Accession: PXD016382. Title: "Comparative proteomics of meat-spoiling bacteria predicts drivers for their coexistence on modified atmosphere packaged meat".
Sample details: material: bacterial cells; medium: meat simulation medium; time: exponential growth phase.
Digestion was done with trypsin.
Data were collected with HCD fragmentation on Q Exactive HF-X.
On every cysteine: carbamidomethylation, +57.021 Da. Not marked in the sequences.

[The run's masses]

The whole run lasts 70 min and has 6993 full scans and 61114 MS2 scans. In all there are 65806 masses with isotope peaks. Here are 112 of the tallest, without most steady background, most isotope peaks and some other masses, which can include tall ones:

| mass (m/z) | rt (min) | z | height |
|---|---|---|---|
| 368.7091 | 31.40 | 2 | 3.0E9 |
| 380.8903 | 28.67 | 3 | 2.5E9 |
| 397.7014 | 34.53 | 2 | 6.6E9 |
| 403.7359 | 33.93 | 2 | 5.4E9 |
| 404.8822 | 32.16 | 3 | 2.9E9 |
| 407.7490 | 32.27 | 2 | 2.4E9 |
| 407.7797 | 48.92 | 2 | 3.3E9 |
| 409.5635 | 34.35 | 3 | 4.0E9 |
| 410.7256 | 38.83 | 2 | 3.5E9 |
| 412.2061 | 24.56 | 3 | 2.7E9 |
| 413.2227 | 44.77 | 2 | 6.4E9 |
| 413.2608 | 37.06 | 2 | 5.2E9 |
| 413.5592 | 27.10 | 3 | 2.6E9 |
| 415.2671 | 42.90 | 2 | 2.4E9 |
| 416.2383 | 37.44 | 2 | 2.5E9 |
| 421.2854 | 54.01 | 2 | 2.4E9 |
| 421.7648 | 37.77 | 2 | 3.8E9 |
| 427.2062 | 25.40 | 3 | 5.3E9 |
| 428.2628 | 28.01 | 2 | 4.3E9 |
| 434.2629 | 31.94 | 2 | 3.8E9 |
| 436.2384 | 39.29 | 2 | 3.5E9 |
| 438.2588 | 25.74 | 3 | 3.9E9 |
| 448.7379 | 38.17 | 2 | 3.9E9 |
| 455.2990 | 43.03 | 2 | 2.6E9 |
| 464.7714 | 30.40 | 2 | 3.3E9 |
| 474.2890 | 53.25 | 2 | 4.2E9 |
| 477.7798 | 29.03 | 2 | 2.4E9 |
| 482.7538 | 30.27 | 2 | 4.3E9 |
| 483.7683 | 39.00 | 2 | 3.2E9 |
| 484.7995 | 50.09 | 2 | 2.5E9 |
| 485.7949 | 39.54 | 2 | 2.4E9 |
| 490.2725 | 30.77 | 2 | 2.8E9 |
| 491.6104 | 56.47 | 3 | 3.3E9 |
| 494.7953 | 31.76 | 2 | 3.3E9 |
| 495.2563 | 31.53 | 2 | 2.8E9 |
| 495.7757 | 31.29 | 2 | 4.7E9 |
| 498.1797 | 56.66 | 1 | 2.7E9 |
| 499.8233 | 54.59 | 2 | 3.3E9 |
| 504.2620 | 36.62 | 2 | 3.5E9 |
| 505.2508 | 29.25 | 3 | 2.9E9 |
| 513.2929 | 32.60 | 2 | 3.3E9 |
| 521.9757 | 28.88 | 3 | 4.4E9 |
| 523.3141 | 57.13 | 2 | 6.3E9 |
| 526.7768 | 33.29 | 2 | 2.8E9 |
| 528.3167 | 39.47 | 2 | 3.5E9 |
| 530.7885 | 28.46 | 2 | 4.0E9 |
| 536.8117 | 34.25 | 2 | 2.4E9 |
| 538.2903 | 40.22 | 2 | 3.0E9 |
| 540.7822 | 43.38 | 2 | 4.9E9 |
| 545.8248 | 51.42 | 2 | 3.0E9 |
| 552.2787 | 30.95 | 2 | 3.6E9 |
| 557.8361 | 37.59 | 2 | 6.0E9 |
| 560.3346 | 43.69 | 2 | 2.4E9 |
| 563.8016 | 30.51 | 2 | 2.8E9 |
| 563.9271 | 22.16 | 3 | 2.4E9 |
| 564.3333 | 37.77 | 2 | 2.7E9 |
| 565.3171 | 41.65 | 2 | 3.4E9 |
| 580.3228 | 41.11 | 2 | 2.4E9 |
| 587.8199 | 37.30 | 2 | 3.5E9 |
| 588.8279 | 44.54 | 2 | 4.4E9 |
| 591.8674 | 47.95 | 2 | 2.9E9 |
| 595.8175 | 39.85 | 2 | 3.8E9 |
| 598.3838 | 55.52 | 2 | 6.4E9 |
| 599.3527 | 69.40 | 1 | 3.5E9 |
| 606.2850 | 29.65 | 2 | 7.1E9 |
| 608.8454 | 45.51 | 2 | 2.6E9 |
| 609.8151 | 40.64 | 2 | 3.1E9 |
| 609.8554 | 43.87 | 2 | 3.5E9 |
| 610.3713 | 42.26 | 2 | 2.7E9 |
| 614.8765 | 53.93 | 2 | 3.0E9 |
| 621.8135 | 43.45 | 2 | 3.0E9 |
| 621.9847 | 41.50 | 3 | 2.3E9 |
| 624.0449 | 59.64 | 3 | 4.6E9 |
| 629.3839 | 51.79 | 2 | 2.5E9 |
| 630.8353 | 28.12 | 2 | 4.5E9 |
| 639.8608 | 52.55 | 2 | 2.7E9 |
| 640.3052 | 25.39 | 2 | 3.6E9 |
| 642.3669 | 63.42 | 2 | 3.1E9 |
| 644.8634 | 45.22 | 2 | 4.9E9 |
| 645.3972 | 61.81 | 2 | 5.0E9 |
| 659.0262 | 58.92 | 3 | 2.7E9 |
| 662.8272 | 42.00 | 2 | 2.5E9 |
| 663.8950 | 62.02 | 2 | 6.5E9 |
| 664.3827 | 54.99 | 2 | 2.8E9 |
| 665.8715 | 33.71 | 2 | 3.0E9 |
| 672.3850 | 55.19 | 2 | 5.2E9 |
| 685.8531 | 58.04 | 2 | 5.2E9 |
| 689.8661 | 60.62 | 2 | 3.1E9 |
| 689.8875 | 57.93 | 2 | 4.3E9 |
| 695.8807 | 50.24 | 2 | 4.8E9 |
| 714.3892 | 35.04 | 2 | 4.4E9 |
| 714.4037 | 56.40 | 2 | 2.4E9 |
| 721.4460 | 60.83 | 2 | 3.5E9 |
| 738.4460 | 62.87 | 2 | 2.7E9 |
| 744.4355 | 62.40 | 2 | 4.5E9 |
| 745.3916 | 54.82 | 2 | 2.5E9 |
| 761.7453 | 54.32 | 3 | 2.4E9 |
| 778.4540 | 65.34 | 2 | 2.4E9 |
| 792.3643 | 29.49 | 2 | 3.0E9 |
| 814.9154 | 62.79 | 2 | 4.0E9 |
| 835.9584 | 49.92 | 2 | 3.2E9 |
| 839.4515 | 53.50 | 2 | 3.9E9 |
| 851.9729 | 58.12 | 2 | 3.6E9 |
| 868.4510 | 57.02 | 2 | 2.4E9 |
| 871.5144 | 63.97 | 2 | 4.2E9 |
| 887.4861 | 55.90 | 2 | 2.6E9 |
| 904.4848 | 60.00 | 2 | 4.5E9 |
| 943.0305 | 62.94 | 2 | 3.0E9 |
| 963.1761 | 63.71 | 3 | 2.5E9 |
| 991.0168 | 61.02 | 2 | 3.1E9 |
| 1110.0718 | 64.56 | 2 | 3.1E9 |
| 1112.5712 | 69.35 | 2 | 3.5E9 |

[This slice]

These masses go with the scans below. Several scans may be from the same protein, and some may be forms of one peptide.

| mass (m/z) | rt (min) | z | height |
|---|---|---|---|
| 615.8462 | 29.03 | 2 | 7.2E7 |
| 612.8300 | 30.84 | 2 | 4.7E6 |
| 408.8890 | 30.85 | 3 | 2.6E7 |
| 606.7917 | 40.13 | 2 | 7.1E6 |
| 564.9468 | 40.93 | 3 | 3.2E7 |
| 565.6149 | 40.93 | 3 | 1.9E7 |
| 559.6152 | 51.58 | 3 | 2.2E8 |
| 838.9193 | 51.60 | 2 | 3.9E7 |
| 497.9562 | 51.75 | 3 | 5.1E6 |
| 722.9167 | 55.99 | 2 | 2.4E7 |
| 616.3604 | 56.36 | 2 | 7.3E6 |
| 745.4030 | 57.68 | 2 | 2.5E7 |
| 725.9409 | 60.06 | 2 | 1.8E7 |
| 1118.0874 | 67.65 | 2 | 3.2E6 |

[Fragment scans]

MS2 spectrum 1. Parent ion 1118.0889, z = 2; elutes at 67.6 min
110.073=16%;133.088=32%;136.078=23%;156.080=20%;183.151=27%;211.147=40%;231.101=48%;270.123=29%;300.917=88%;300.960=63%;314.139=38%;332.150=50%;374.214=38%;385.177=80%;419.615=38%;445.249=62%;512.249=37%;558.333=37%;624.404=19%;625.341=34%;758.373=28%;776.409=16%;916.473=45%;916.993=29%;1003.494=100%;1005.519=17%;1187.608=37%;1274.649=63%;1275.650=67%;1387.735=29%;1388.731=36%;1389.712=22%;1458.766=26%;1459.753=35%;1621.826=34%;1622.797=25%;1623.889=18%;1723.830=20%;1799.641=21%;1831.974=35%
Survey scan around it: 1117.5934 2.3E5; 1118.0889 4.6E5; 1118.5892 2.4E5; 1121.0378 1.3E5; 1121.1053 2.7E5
Top candidate: TETAPLYALSAISYQLELNH isolated at M+1
How sure: firm
Runners-up: nothing close
Fragment matches:
* 110.073 = H immonium
* 136.078 = Y immonium
* 156.080 = y_1
* 183.151 = PL-CO internal
* 211.147 = PL internal
* 231.101 = b_2
* 270.123 = y_2
* 314.139 = b_3-H2O
* 332.150 = b_3
* 374.214 = PLY internal
* 385.177 = b_4-H2O
* 445.249 = APLY internal
* 512.249 = y_4
* 558.333 = PLYAL internal
* 625.341 = y_5
* 758.373 = b_7-H2O
* 916.473 = y_16++
* 1003.494 = y_8
* 1187.608 = y_10
* 1274.649 = y_11
* 1275.650 = y_11 iso1
* 1387.735 = y_12
* 1388.731 = y_12 iso1
* 1458.766 = y_13
* 1621.826 = y_14
* 1831.974 = y_16

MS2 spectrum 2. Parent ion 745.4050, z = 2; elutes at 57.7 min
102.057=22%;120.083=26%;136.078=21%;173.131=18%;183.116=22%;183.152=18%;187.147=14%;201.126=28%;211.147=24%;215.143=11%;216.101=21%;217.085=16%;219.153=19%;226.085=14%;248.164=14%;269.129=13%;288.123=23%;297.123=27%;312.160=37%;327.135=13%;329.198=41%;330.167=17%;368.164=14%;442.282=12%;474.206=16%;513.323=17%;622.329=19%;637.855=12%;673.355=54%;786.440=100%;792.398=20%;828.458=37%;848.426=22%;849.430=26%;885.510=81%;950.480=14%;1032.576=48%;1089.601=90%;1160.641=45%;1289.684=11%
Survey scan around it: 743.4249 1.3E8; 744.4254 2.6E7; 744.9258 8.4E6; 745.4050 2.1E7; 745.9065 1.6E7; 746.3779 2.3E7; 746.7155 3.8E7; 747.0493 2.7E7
Top candidate: LSEAGFVLCALGPR
How sure: firm
Runners-up: nothing close
Fragment matches:
* 102.057 = E immonium
* 120.083 = F immonium
* 173.131 = a_2
* 183.116 = b_2-H2O
* 201.126 = b_2
* 217.085 = SE internal
* 288.123 = SEA internal
* 312.160 = b_3-H2O
* 329.198 = y_3
* 330.167 = b_3
* 442.282 = y_4
* 513.323 = y_5
* 673.355 = y_6
* 786.440 = y_7
* 885.510 = y_8
* 1032.576 = y_9
* 1089.601 = y_10
* 1160.641 = y_11
* 1289.684 = y_12

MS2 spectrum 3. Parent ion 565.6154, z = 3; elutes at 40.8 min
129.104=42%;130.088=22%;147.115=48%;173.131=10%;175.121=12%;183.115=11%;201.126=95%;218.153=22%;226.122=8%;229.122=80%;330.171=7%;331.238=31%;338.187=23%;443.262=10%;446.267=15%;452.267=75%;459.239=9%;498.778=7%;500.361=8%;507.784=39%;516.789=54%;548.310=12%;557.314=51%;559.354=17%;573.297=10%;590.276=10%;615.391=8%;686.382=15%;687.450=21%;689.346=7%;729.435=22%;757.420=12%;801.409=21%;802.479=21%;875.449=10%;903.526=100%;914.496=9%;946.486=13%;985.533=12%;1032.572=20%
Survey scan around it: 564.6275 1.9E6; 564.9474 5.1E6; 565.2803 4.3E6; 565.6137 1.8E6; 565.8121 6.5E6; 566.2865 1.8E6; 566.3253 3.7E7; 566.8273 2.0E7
Top candidate: ISANDM[+15.9949]VASVVHDYR isolated at M+2
How sure: firm
Runners-up: nothing close
Fragment matches:
* 173.131 = a_2
* 175.121 = y_1
* 183.115 = b_2-H2O
* 201.126 = b_2
* 338.187 = y_2
* 590.276 = y_4
* 689.346 = y_5
* 875.449 = y_7
* 946.486 = y_8

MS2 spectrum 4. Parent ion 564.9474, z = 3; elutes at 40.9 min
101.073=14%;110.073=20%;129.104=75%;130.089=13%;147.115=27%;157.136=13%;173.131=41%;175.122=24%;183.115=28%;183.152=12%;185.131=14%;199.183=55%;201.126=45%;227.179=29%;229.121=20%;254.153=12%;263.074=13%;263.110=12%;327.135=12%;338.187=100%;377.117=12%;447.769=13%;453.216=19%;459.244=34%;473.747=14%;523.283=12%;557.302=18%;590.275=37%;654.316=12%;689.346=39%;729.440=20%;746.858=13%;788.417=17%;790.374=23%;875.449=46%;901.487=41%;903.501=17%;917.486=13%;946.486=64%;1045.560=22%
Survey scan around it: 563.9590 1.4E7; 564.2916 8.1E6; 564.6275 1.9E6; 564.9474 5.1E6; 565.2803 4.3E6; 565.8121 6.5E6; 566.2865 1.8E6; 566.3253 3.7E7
Top candidate: ISANDM[+15.9949]VASVVHDYR
How sure: firm
Runners-up: nothing close
Fragment matches:
* 110.073 = H immonium
* 173.131 = a_2
* 175.122 = y_1
* 183.115 = b_2-H2O
* 201.126 = b_2
* 254.153 = b_3-H2O
* 263.074 = DM[+15.9949] internal
* 338.187 = y_2
* 377.117 = NDM[+15.9949] internal
* 453.216 = y_3
* 473.747 = y_8++
* 523.283 = y_9++
* 590.275 = y_4
* 654.316 = y_11++
* 689.346 = y_5
* 746.858 = y_13++
* 788.417 = y_6
* 790.374 = y_14++
* 875.449 = y_7
* 946.486 = y_8
* 1045.560 = y_9

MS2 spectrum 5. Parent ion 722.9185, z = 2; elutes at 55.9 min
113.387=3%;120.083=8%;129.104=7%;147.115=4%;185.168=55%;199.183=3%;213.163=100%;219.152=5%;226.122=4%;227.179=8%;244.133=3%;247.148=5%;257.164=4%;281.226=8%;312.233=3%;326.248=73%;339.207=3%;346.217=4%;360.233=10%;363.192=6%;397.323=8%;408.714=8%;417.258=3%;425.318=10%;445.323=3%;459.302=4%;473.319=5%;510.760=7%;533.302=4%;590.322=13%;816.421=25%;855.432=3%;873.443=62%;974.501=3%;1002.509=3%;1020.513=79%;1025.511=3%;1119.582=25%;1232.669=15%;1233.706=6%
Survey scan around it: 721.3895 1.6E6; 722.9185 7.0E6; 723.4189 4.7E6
Top candidate: VLLVFGPEGGLSEK
How sure: firm
Runners-up: nothing close
Fragment matches:
* 120.083 = F immonium
* 129.104 = y_1-H2O
* 147.115 = y_1
* 185.168 = a_2
* 199.183 = LL-CO internal
* 213.163 = b_2
* 219.152 = VF-CO internal
* 227.179 = LL internal
* 247.148 = VF internal
* 326.248 = b_3
* 360.233 = LVF internal
* 363.192 = y_3
* 397.323 = a_4
* 408.714 = y_8++
* 417.258 = LVFG internal
* 425.318 = b_4
* 473.319 = LLVF internal
* 510.760 = y_10++
* 533.302 = y_5
* 590.322 = y_6
* 816.421 = y_8
* 855.432 = y_9-H2O
* 873.443 = y_9
* 1002.509 = y_10-H2O
* 1020.513 = y_10
* 1119.582 = y_11
* 1232.669 = y_12

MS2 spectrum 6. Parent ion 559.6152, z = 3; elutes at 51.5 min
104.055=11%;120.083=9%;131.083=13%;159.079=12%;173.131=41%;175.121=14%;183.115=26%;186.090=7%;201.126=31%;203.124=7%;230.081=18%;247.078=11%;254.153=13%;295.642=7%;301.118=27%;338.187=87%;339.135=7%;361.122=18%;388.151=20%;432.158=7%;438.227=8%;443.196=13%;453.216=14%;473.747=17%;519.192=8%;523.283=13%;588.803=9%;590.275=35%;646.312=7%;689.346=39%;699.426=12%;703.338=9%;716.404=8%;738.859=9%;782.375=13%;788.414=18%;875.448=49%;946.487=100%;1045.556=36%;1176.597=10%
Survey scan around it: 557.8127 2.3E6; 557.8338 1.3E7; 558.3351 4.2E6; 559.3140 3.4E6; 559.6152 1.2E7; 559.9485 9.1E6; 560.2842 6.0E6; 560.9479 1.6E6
Relative to scan 4, this peptide measures about 16.00 Da lighter. Shared peaks include scan 4's y_4, y_5, y_6, y_7, y_8, y_8++, y_9 and y_9++. Shifted by that mass, divided by the ion's charge: that scan's y_11++ to 646.312, y_13++ to 738.859, y_14++ to 782.375.
Top candidate: ISANDMVASVVHDYR
How sure: firm
Runners-up: nothing close
Fragment matches:
* 104.055 = M immonium
* 131.083 = SA-CO internal
* 159.079 = SA internal
* 173.131 = a_2
* 175.121 = y_1
* 183.115 = b_2-H2O
* 186.090 = AN internal
* 201.126 = b_2
* 230.081 = ND internal
* 247.078 = DM internal
* 254.153 = b_3-H2O
* 295.642 = y_4++
* 301.118 = AND internal
* 338.187 = y_2
* 361.122 = NDM internal
* 388.151 = SAND internal
* 432.158 = ANDM internal
* 438.227 = y_7++
* 453.216 = y_3
* 473.747 = y_8++
* 523.283 = y_9++
* 588.803 = y_10++
* 590.275 = y_4
* 646.312 = y_11++
* 689.346 = y_5
* 703.338 = y_12++
* 738.859 = y_13++
* 782.375 = y_14++
* 788.414 = y_6
* 875.448 = y_7
* 946.487 = y_8
* 1045.556 = y_9
* 1176.597 = y_10

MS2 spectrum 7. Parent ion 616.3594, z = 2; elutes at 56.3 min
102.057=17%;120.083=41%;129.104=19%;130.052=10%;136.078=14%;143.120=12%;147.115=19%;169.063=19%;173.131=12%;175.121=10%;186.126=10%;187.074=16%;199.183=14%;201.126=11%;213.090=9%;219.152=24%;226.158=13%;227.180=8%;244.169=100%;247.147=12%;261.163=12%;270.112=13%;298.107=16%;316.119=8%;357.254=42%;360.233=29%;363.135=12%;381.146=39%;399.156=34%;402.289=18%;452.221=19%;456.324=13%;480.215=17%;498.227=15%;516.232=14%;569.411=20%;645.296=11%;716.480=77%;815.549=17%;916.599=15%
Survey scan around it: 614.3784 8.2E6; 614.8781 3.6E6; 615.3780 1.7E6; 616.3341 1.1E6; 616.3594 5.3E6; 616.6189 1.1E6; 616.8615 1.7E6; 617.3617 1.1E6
Top candidate: EGETVFLVLPK
How sure: firm
Runners-up: nothing close
Fragment matches:
* 102.057 = a_1
* 120.083 = F immonium
* 129.104 = y_1-H2O
* 147.115 = y_1
* 169.063 = b_2-H2O
* 173.131 = TV-CO internal
* 187.074 = b_2
* 201.126 = TV internal
* 219.152 = VF-CO internal
* 226.158 = y_2-H2O
* 244.169 = y_2
* 247.147 = VF internal
* 261.163 = FL internal
* 298.107 = b_3-H2O
* 316.119 = b_3
* 357.254 = y_3
* 360.233 = VFL internal
* 399.156 = b_4-H2O
* 456.324 = y_4
* 498.227 = b_5-H2O
* 516.232 = b_5
* 569.411 = y_5
* 645.296 = b_6-H2O
* 716.480 = y_6
* 815.549 = y_7
* 916.599 = y_8

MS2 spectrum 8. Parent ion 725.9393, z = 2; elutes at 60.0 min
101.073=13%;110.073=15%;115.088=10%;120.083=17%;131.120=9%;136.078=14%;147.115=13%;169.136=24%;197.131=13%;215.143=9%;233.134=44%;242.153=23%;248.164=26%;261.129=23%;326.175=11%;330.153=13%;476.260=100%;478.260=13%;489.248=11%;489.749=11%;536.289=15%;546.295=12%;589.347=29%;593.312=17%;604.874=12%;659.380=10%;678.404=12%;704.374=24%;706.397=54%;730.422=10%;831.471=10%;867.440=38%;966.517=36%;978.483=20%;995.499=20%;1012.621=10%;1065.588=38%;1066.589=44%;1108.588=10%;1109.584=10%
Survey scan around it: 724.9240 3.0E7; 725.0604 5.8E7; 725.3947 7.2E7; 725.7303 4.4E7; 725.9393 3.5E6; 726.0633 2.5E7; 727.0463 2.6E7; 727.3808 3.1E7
Top candidate: ELPVEVAIVSGLPK
How sure: tentative
Runners-up: nothing close
Fragment matches:
* 147.115 = y_1
* 215.143 = a_2
* 604.874 = y_12++
* 1012.621 = y_10

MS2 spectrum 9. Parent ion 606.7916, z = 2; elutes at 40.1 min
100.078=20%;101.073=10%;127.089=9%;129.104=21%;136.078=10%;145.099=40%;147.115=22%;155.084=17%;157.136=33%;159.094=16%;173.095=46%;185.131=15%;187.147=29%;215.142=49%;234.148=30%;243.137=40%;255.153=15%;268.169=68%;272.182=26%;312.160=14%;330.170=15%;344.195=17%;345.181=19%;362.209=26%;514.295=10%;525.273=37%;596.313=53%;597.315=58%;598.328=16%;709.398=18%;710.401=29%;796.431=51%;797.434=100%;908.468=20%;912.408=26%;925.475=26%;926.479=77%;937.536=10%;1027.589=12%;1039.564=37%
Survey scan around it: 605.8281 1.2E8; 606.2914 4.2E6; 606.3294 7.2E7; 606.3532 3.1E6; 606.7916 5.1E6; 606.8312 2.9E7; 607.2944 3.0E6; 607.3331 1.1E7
Top candidate: WLYDEEQTK isolated at M+1
How sure: speculative
Runners-up: nothing close
Fragment matches:
* 136.078 = Y immonium
* 147.115 = y_1
* 159.094 = W immonium
* 912.408 = y_7

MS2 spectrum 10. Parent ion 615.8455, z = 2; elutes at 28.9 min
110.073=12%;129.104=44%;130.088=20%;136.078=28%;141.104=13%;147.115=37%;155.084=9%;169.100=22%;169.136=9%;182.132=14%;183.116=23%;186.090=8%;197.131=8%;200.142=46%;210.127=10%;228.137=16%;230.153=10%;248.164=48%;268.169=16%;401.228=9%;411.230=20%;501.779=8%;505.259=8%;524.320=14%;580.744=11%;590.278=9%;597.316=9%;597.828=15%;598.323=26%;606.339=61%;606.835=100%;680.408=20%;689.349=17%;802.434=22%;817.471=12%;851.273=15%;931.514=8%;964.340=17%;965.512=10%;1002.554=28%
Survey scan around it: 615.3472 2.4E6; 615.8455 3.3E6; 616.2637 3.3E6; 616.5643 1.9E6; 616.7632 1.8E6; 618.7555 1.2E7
Top candidate: QVANHGVLYTK isolated at M+1
How sure: firm
Runners-up: nothing close
Fragment matches:
* 110.073 = H immonium
* 129.104 = y_1-H2O
* 130.088 = y_1-NH3
* 136.078 = Y immonium
* 147.115 = y_1
* 186.090 = AN internal
* 200.142 = a_2
* 210.127 = b_2-H2O
* 228.137 = b_2
* 230.153 = y_2-H2O
* 248.164 = y_2
* 401.228 = b_8-H2O++
* 411.230 = y_3
* 501.779 = y_9++
* 524.320 = y_4
* 590.278 = b_6-NH3
* 606.339 = prec-H2O++
* 606.835 = prec-NH3++
* 680.408 = y_6
* 689.349 = b_7-NH3
* 802.434 = b_8-NH3
* 817.471 = y_7
* 931.514 = y_8
* 1002.554 = y_9

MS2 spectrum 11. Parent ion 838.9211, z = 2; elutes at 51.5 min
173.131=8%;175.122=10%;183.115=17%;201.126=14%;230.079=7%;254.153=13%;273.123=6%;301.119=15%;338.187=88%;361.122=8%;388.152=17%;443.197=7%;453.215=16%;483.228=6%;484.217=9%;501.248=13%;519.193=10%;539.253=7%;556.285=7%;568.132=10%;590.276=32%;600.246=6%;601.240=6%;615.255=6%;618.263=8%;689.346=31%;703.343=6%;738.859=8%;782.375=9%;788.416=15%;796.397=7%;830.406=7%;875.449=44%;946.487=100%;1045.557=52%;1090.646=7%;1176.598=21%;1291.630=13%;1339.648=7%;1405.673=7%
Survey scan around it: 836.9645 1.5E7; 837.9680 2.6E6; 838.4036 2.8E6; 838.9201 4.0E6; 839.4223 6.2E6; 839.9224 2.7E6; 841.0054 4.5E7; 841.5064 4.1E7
The same neutral mass as scan 6, in a different charge state and at about the same time. Recurring here: that scan's y_6, y_7, y_8, y_9, y_10, y_12++, y_13++ and y_14++.
Top candidate: ISANDMVASVVHDYR
How sure: firm
Runners-up: nothing close
Fragment matches:
* 173.131 = a_2
* 175.122 = y_1
* 183.115 = b_2-H2O
* 201.126 = b_2
* 230.079 = ND internal
* 254.153 = b_3-H2O
* 273.123 = SAN internal
* 301.119 = AND internal
* 338.187 = y_2
* 361.122 = NDM internal
* 388.152 = SAND internal
* 453.215 = y_3
* 483.228 = b_5-H2O
* 590.276 = y_4
* 615.255 = b_6-NH3
* 689.346 = y_5
* 703.343 = y_12++
* 738.859 = y_13++
* 782.375 = y_14++
* 788.416 = y_6
* 830.406 = prec-NH3++
* 875.449 = y_7
* 946.487 = y_8
* 1045.557 = y_9
* 1176.598 = y_10
* 1291.630 = y_11
* 1339.648 = b_13
* 1405.673 = y_12

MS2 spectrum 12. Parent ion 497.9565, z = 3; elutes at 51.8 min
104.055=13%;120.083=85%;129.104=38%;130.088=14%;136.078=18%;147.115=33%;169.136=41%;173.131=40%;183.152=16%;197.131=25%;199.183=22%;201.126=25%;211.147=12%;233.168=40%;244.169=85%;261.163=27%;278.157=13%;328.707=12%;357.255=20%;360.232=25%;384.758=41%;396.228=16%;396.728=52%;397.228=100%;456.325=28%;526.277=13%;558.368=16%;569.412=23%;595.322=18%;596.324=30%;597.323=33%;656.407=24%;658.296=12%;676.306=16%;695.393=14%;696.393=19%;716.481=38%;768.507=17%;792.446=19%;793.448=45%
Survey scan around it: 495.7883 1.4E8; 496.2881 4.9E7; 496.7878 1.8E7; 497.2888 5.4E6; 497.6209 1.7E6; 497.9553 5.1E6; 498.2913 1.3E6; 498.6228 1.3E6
Top candidate: MKEGETVFLVLPK isolated at M+1
How sure: firm
Runners-up: nothing close
Fragment matches:
* 104.055 = M immonium
* 120.083 = F immonium
* 129.104 = y_1-H2O
* 130.088 = y_1-NH3
* 147.115 = y_1
* 244.169 = y_2
* 357.255 = y_3
* 360.232 = VFL internal
* 456.325 = y_4
* 569.412 = y_5
* 658.296 = b_6-H2O
* 676.306 = b_6
* 716.481 = y_6

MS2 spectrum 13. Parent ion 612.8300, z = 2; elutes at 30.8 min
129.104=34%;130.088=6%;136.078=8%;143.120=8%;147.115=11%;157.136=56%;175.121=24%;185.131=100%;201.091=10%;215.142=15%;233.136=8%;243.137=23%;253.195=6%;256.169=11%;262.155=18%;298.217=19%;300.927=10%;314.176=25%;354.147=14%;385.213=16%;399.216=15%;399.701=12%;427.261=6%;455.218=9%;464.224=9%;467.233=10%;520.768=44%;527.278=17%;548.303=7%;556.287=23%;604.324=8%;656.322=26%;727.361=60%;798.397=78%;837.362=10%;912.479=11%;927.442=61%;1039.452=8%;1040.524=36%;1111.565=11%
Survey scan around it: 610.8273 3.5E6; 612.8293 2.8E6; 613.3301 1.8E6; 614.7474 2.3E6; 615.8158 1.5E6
Top candidate: IALEAAEQSHR
How sure: firm
Runners-up: nothing close
Fragment matches:
* 157.136 = a_2
* 175.121 = y_1
* 185.131 = b_2
* 201.091 = EA internal
* 215.142 = LE-CO internal
* 243.137 = LE internal
* 298.217 = b_3
* 314.176 = ALE internal
* 385.213 = ALEA internal
* 399.216 = y_3
* 399.701 = y_7++
* 427.261 = b_4
* 455.218 = y_8-H2O++
* 464.224 = y_8++
* 520.768 = y_9++
* 527.278 = y_4
* 556.287 = y_10++
* 656.322 = y_5
* 727.361 = y_6
* 798.397 = y_7
* 927.442 = y_8
* 1040.524 = y_9
* 1111.565 = y_10

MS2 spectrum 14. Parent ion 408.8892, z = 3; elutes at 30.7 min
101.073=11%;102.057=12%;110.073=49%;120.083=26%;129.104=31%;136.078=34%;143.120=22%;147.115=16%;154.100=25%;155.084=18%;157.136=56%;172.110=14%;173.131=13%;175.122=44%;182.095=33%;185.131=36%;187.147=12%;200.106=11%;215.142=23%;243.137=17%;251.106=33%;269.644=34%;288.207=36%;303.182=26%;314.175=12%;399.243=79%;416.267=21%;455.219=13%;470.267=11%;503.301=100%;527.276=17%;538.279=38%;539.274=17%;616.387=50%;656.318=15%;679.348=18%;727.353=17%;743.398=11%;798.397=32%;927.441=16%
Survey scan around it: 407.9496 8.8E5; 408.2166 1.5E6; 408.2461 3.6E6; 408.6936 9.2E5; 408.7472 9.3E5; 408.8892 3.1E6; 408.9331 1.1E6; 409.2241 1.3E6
Same neutral mass as scan 13, at another charge and at about the same time. Recurring here: scan 13's b_2, y_1, y_4, y_5, y_6, y_7 and y_8.
Top candidate: IALEAAEQSHR
How sure: firm
Runners-up: nothing close
Fragment matches:
* 101.073 = Q immonium
* 102.057 = E immonium
* 110.073 = H immonium
* 157.136 = a_2
* 175.122 = y_1
* 185.131 = b_2
* 314.175 = ALE internal
* 455.219 = y_8-H2O++
* 527.276 = y_4
* 656.318 = y_5
* 727.353 = y_6
* 798.397 = y_7
* 927.441 = y_8

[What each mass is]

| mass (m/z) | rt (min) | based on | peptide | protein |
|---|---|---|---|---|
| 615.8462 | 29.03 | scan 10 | QVANHGVLYTK isolated at M+1 | DNA starvation/stationary phase protection protein (A0A7Z8CXW3) |
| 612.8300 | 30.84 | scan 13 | IALEAAEQSHR | Ribosomal RNA small subunit methyltransferase E (A0AAW8RE14) |
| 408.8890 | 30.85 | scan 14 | IALEAAEQSHR | Ribosomal RNA small subunit methyltransferase E (A0AAW8RE14) |
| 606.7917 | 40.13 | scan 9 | WLYDEEQTK isolated at M+1 (only a guess) | Ribosomal RNA small subunit methyltransferase E (A0AAW8RE14), if the peptide is right |
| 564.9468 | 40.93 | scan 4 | ISANDM[+15.9949]VASVVHDYR | a variant or close relative of DNA starvation/stationary phase protection protein (A0A7Z8CXW3) |
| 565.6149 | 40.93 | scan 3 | ISANDM[+15.9949]VASVVHDYR isolated at M+2 | a variant or close relative of DNA starvation/stationary phase protection protein (A0A7Z8CXW3) |
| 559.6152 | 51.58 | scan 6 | ISANDMVASVVHDYR | a variant or close relative of DNA starvation/stationary phase protection protein (A0A7Z8CXW3) |
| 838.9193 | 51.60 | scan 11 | ISANDMVASVVHDYR | a variant or close relative of DNA starvation/stationary phase protection protein (A0A7Z8CXW3) |
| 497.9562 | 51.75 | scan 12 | MKEGETVFLVLPK isolated at M+1 | Ribosomal RNA small subunit methyltransferase E (A0AAW8RE14) |
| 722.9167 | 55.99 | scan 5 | VLLVFGPEGGLSEK | Ribosomal RNA small subunit methyltransferase E (A0AAW8RE14) |
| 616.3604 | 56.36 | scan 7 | EGETVFLVLPK | Ribosomal RNA small subunit methyltransferase E (A0AAW8RE14) |
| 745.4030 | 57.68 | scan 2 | LSEAGFVLCALGPR | Ribosomal RNA small subunit methyltransferase E (A0AAW8RE14) |
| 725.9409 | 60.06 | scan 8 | ELPVEVAIVSGLPK (uncertain) | Ribosomal RNA small subunit methyltransferase E (A0AAW8RE14), if the peptide is right |
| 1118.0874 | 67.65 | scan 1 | TETAPLYALSAISYQLELNH isolated at M+1 | Ribosomal RNA small subunit methyltransferase E (A0AAW8RE14) |

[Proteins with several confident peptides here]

- Scans 1, 2, 5, 7, 12, 13 and 14: 6 peptides of Ribosomal RNA small subunit methyltransferase E (MX635_05705, A0AAW8RE14). These scans cover residues 34-46, 134-144, 198-211, 216-229 and 233-252 of its 252 residues. Scans 8 and 9 may belong here too.
- Scans 3, 4, 6, 10 and 11: 2 peptides of DNA starvation/stationary phase protection protein (CKN69_08955, A0A7Z8CXW3) or of its close relatives.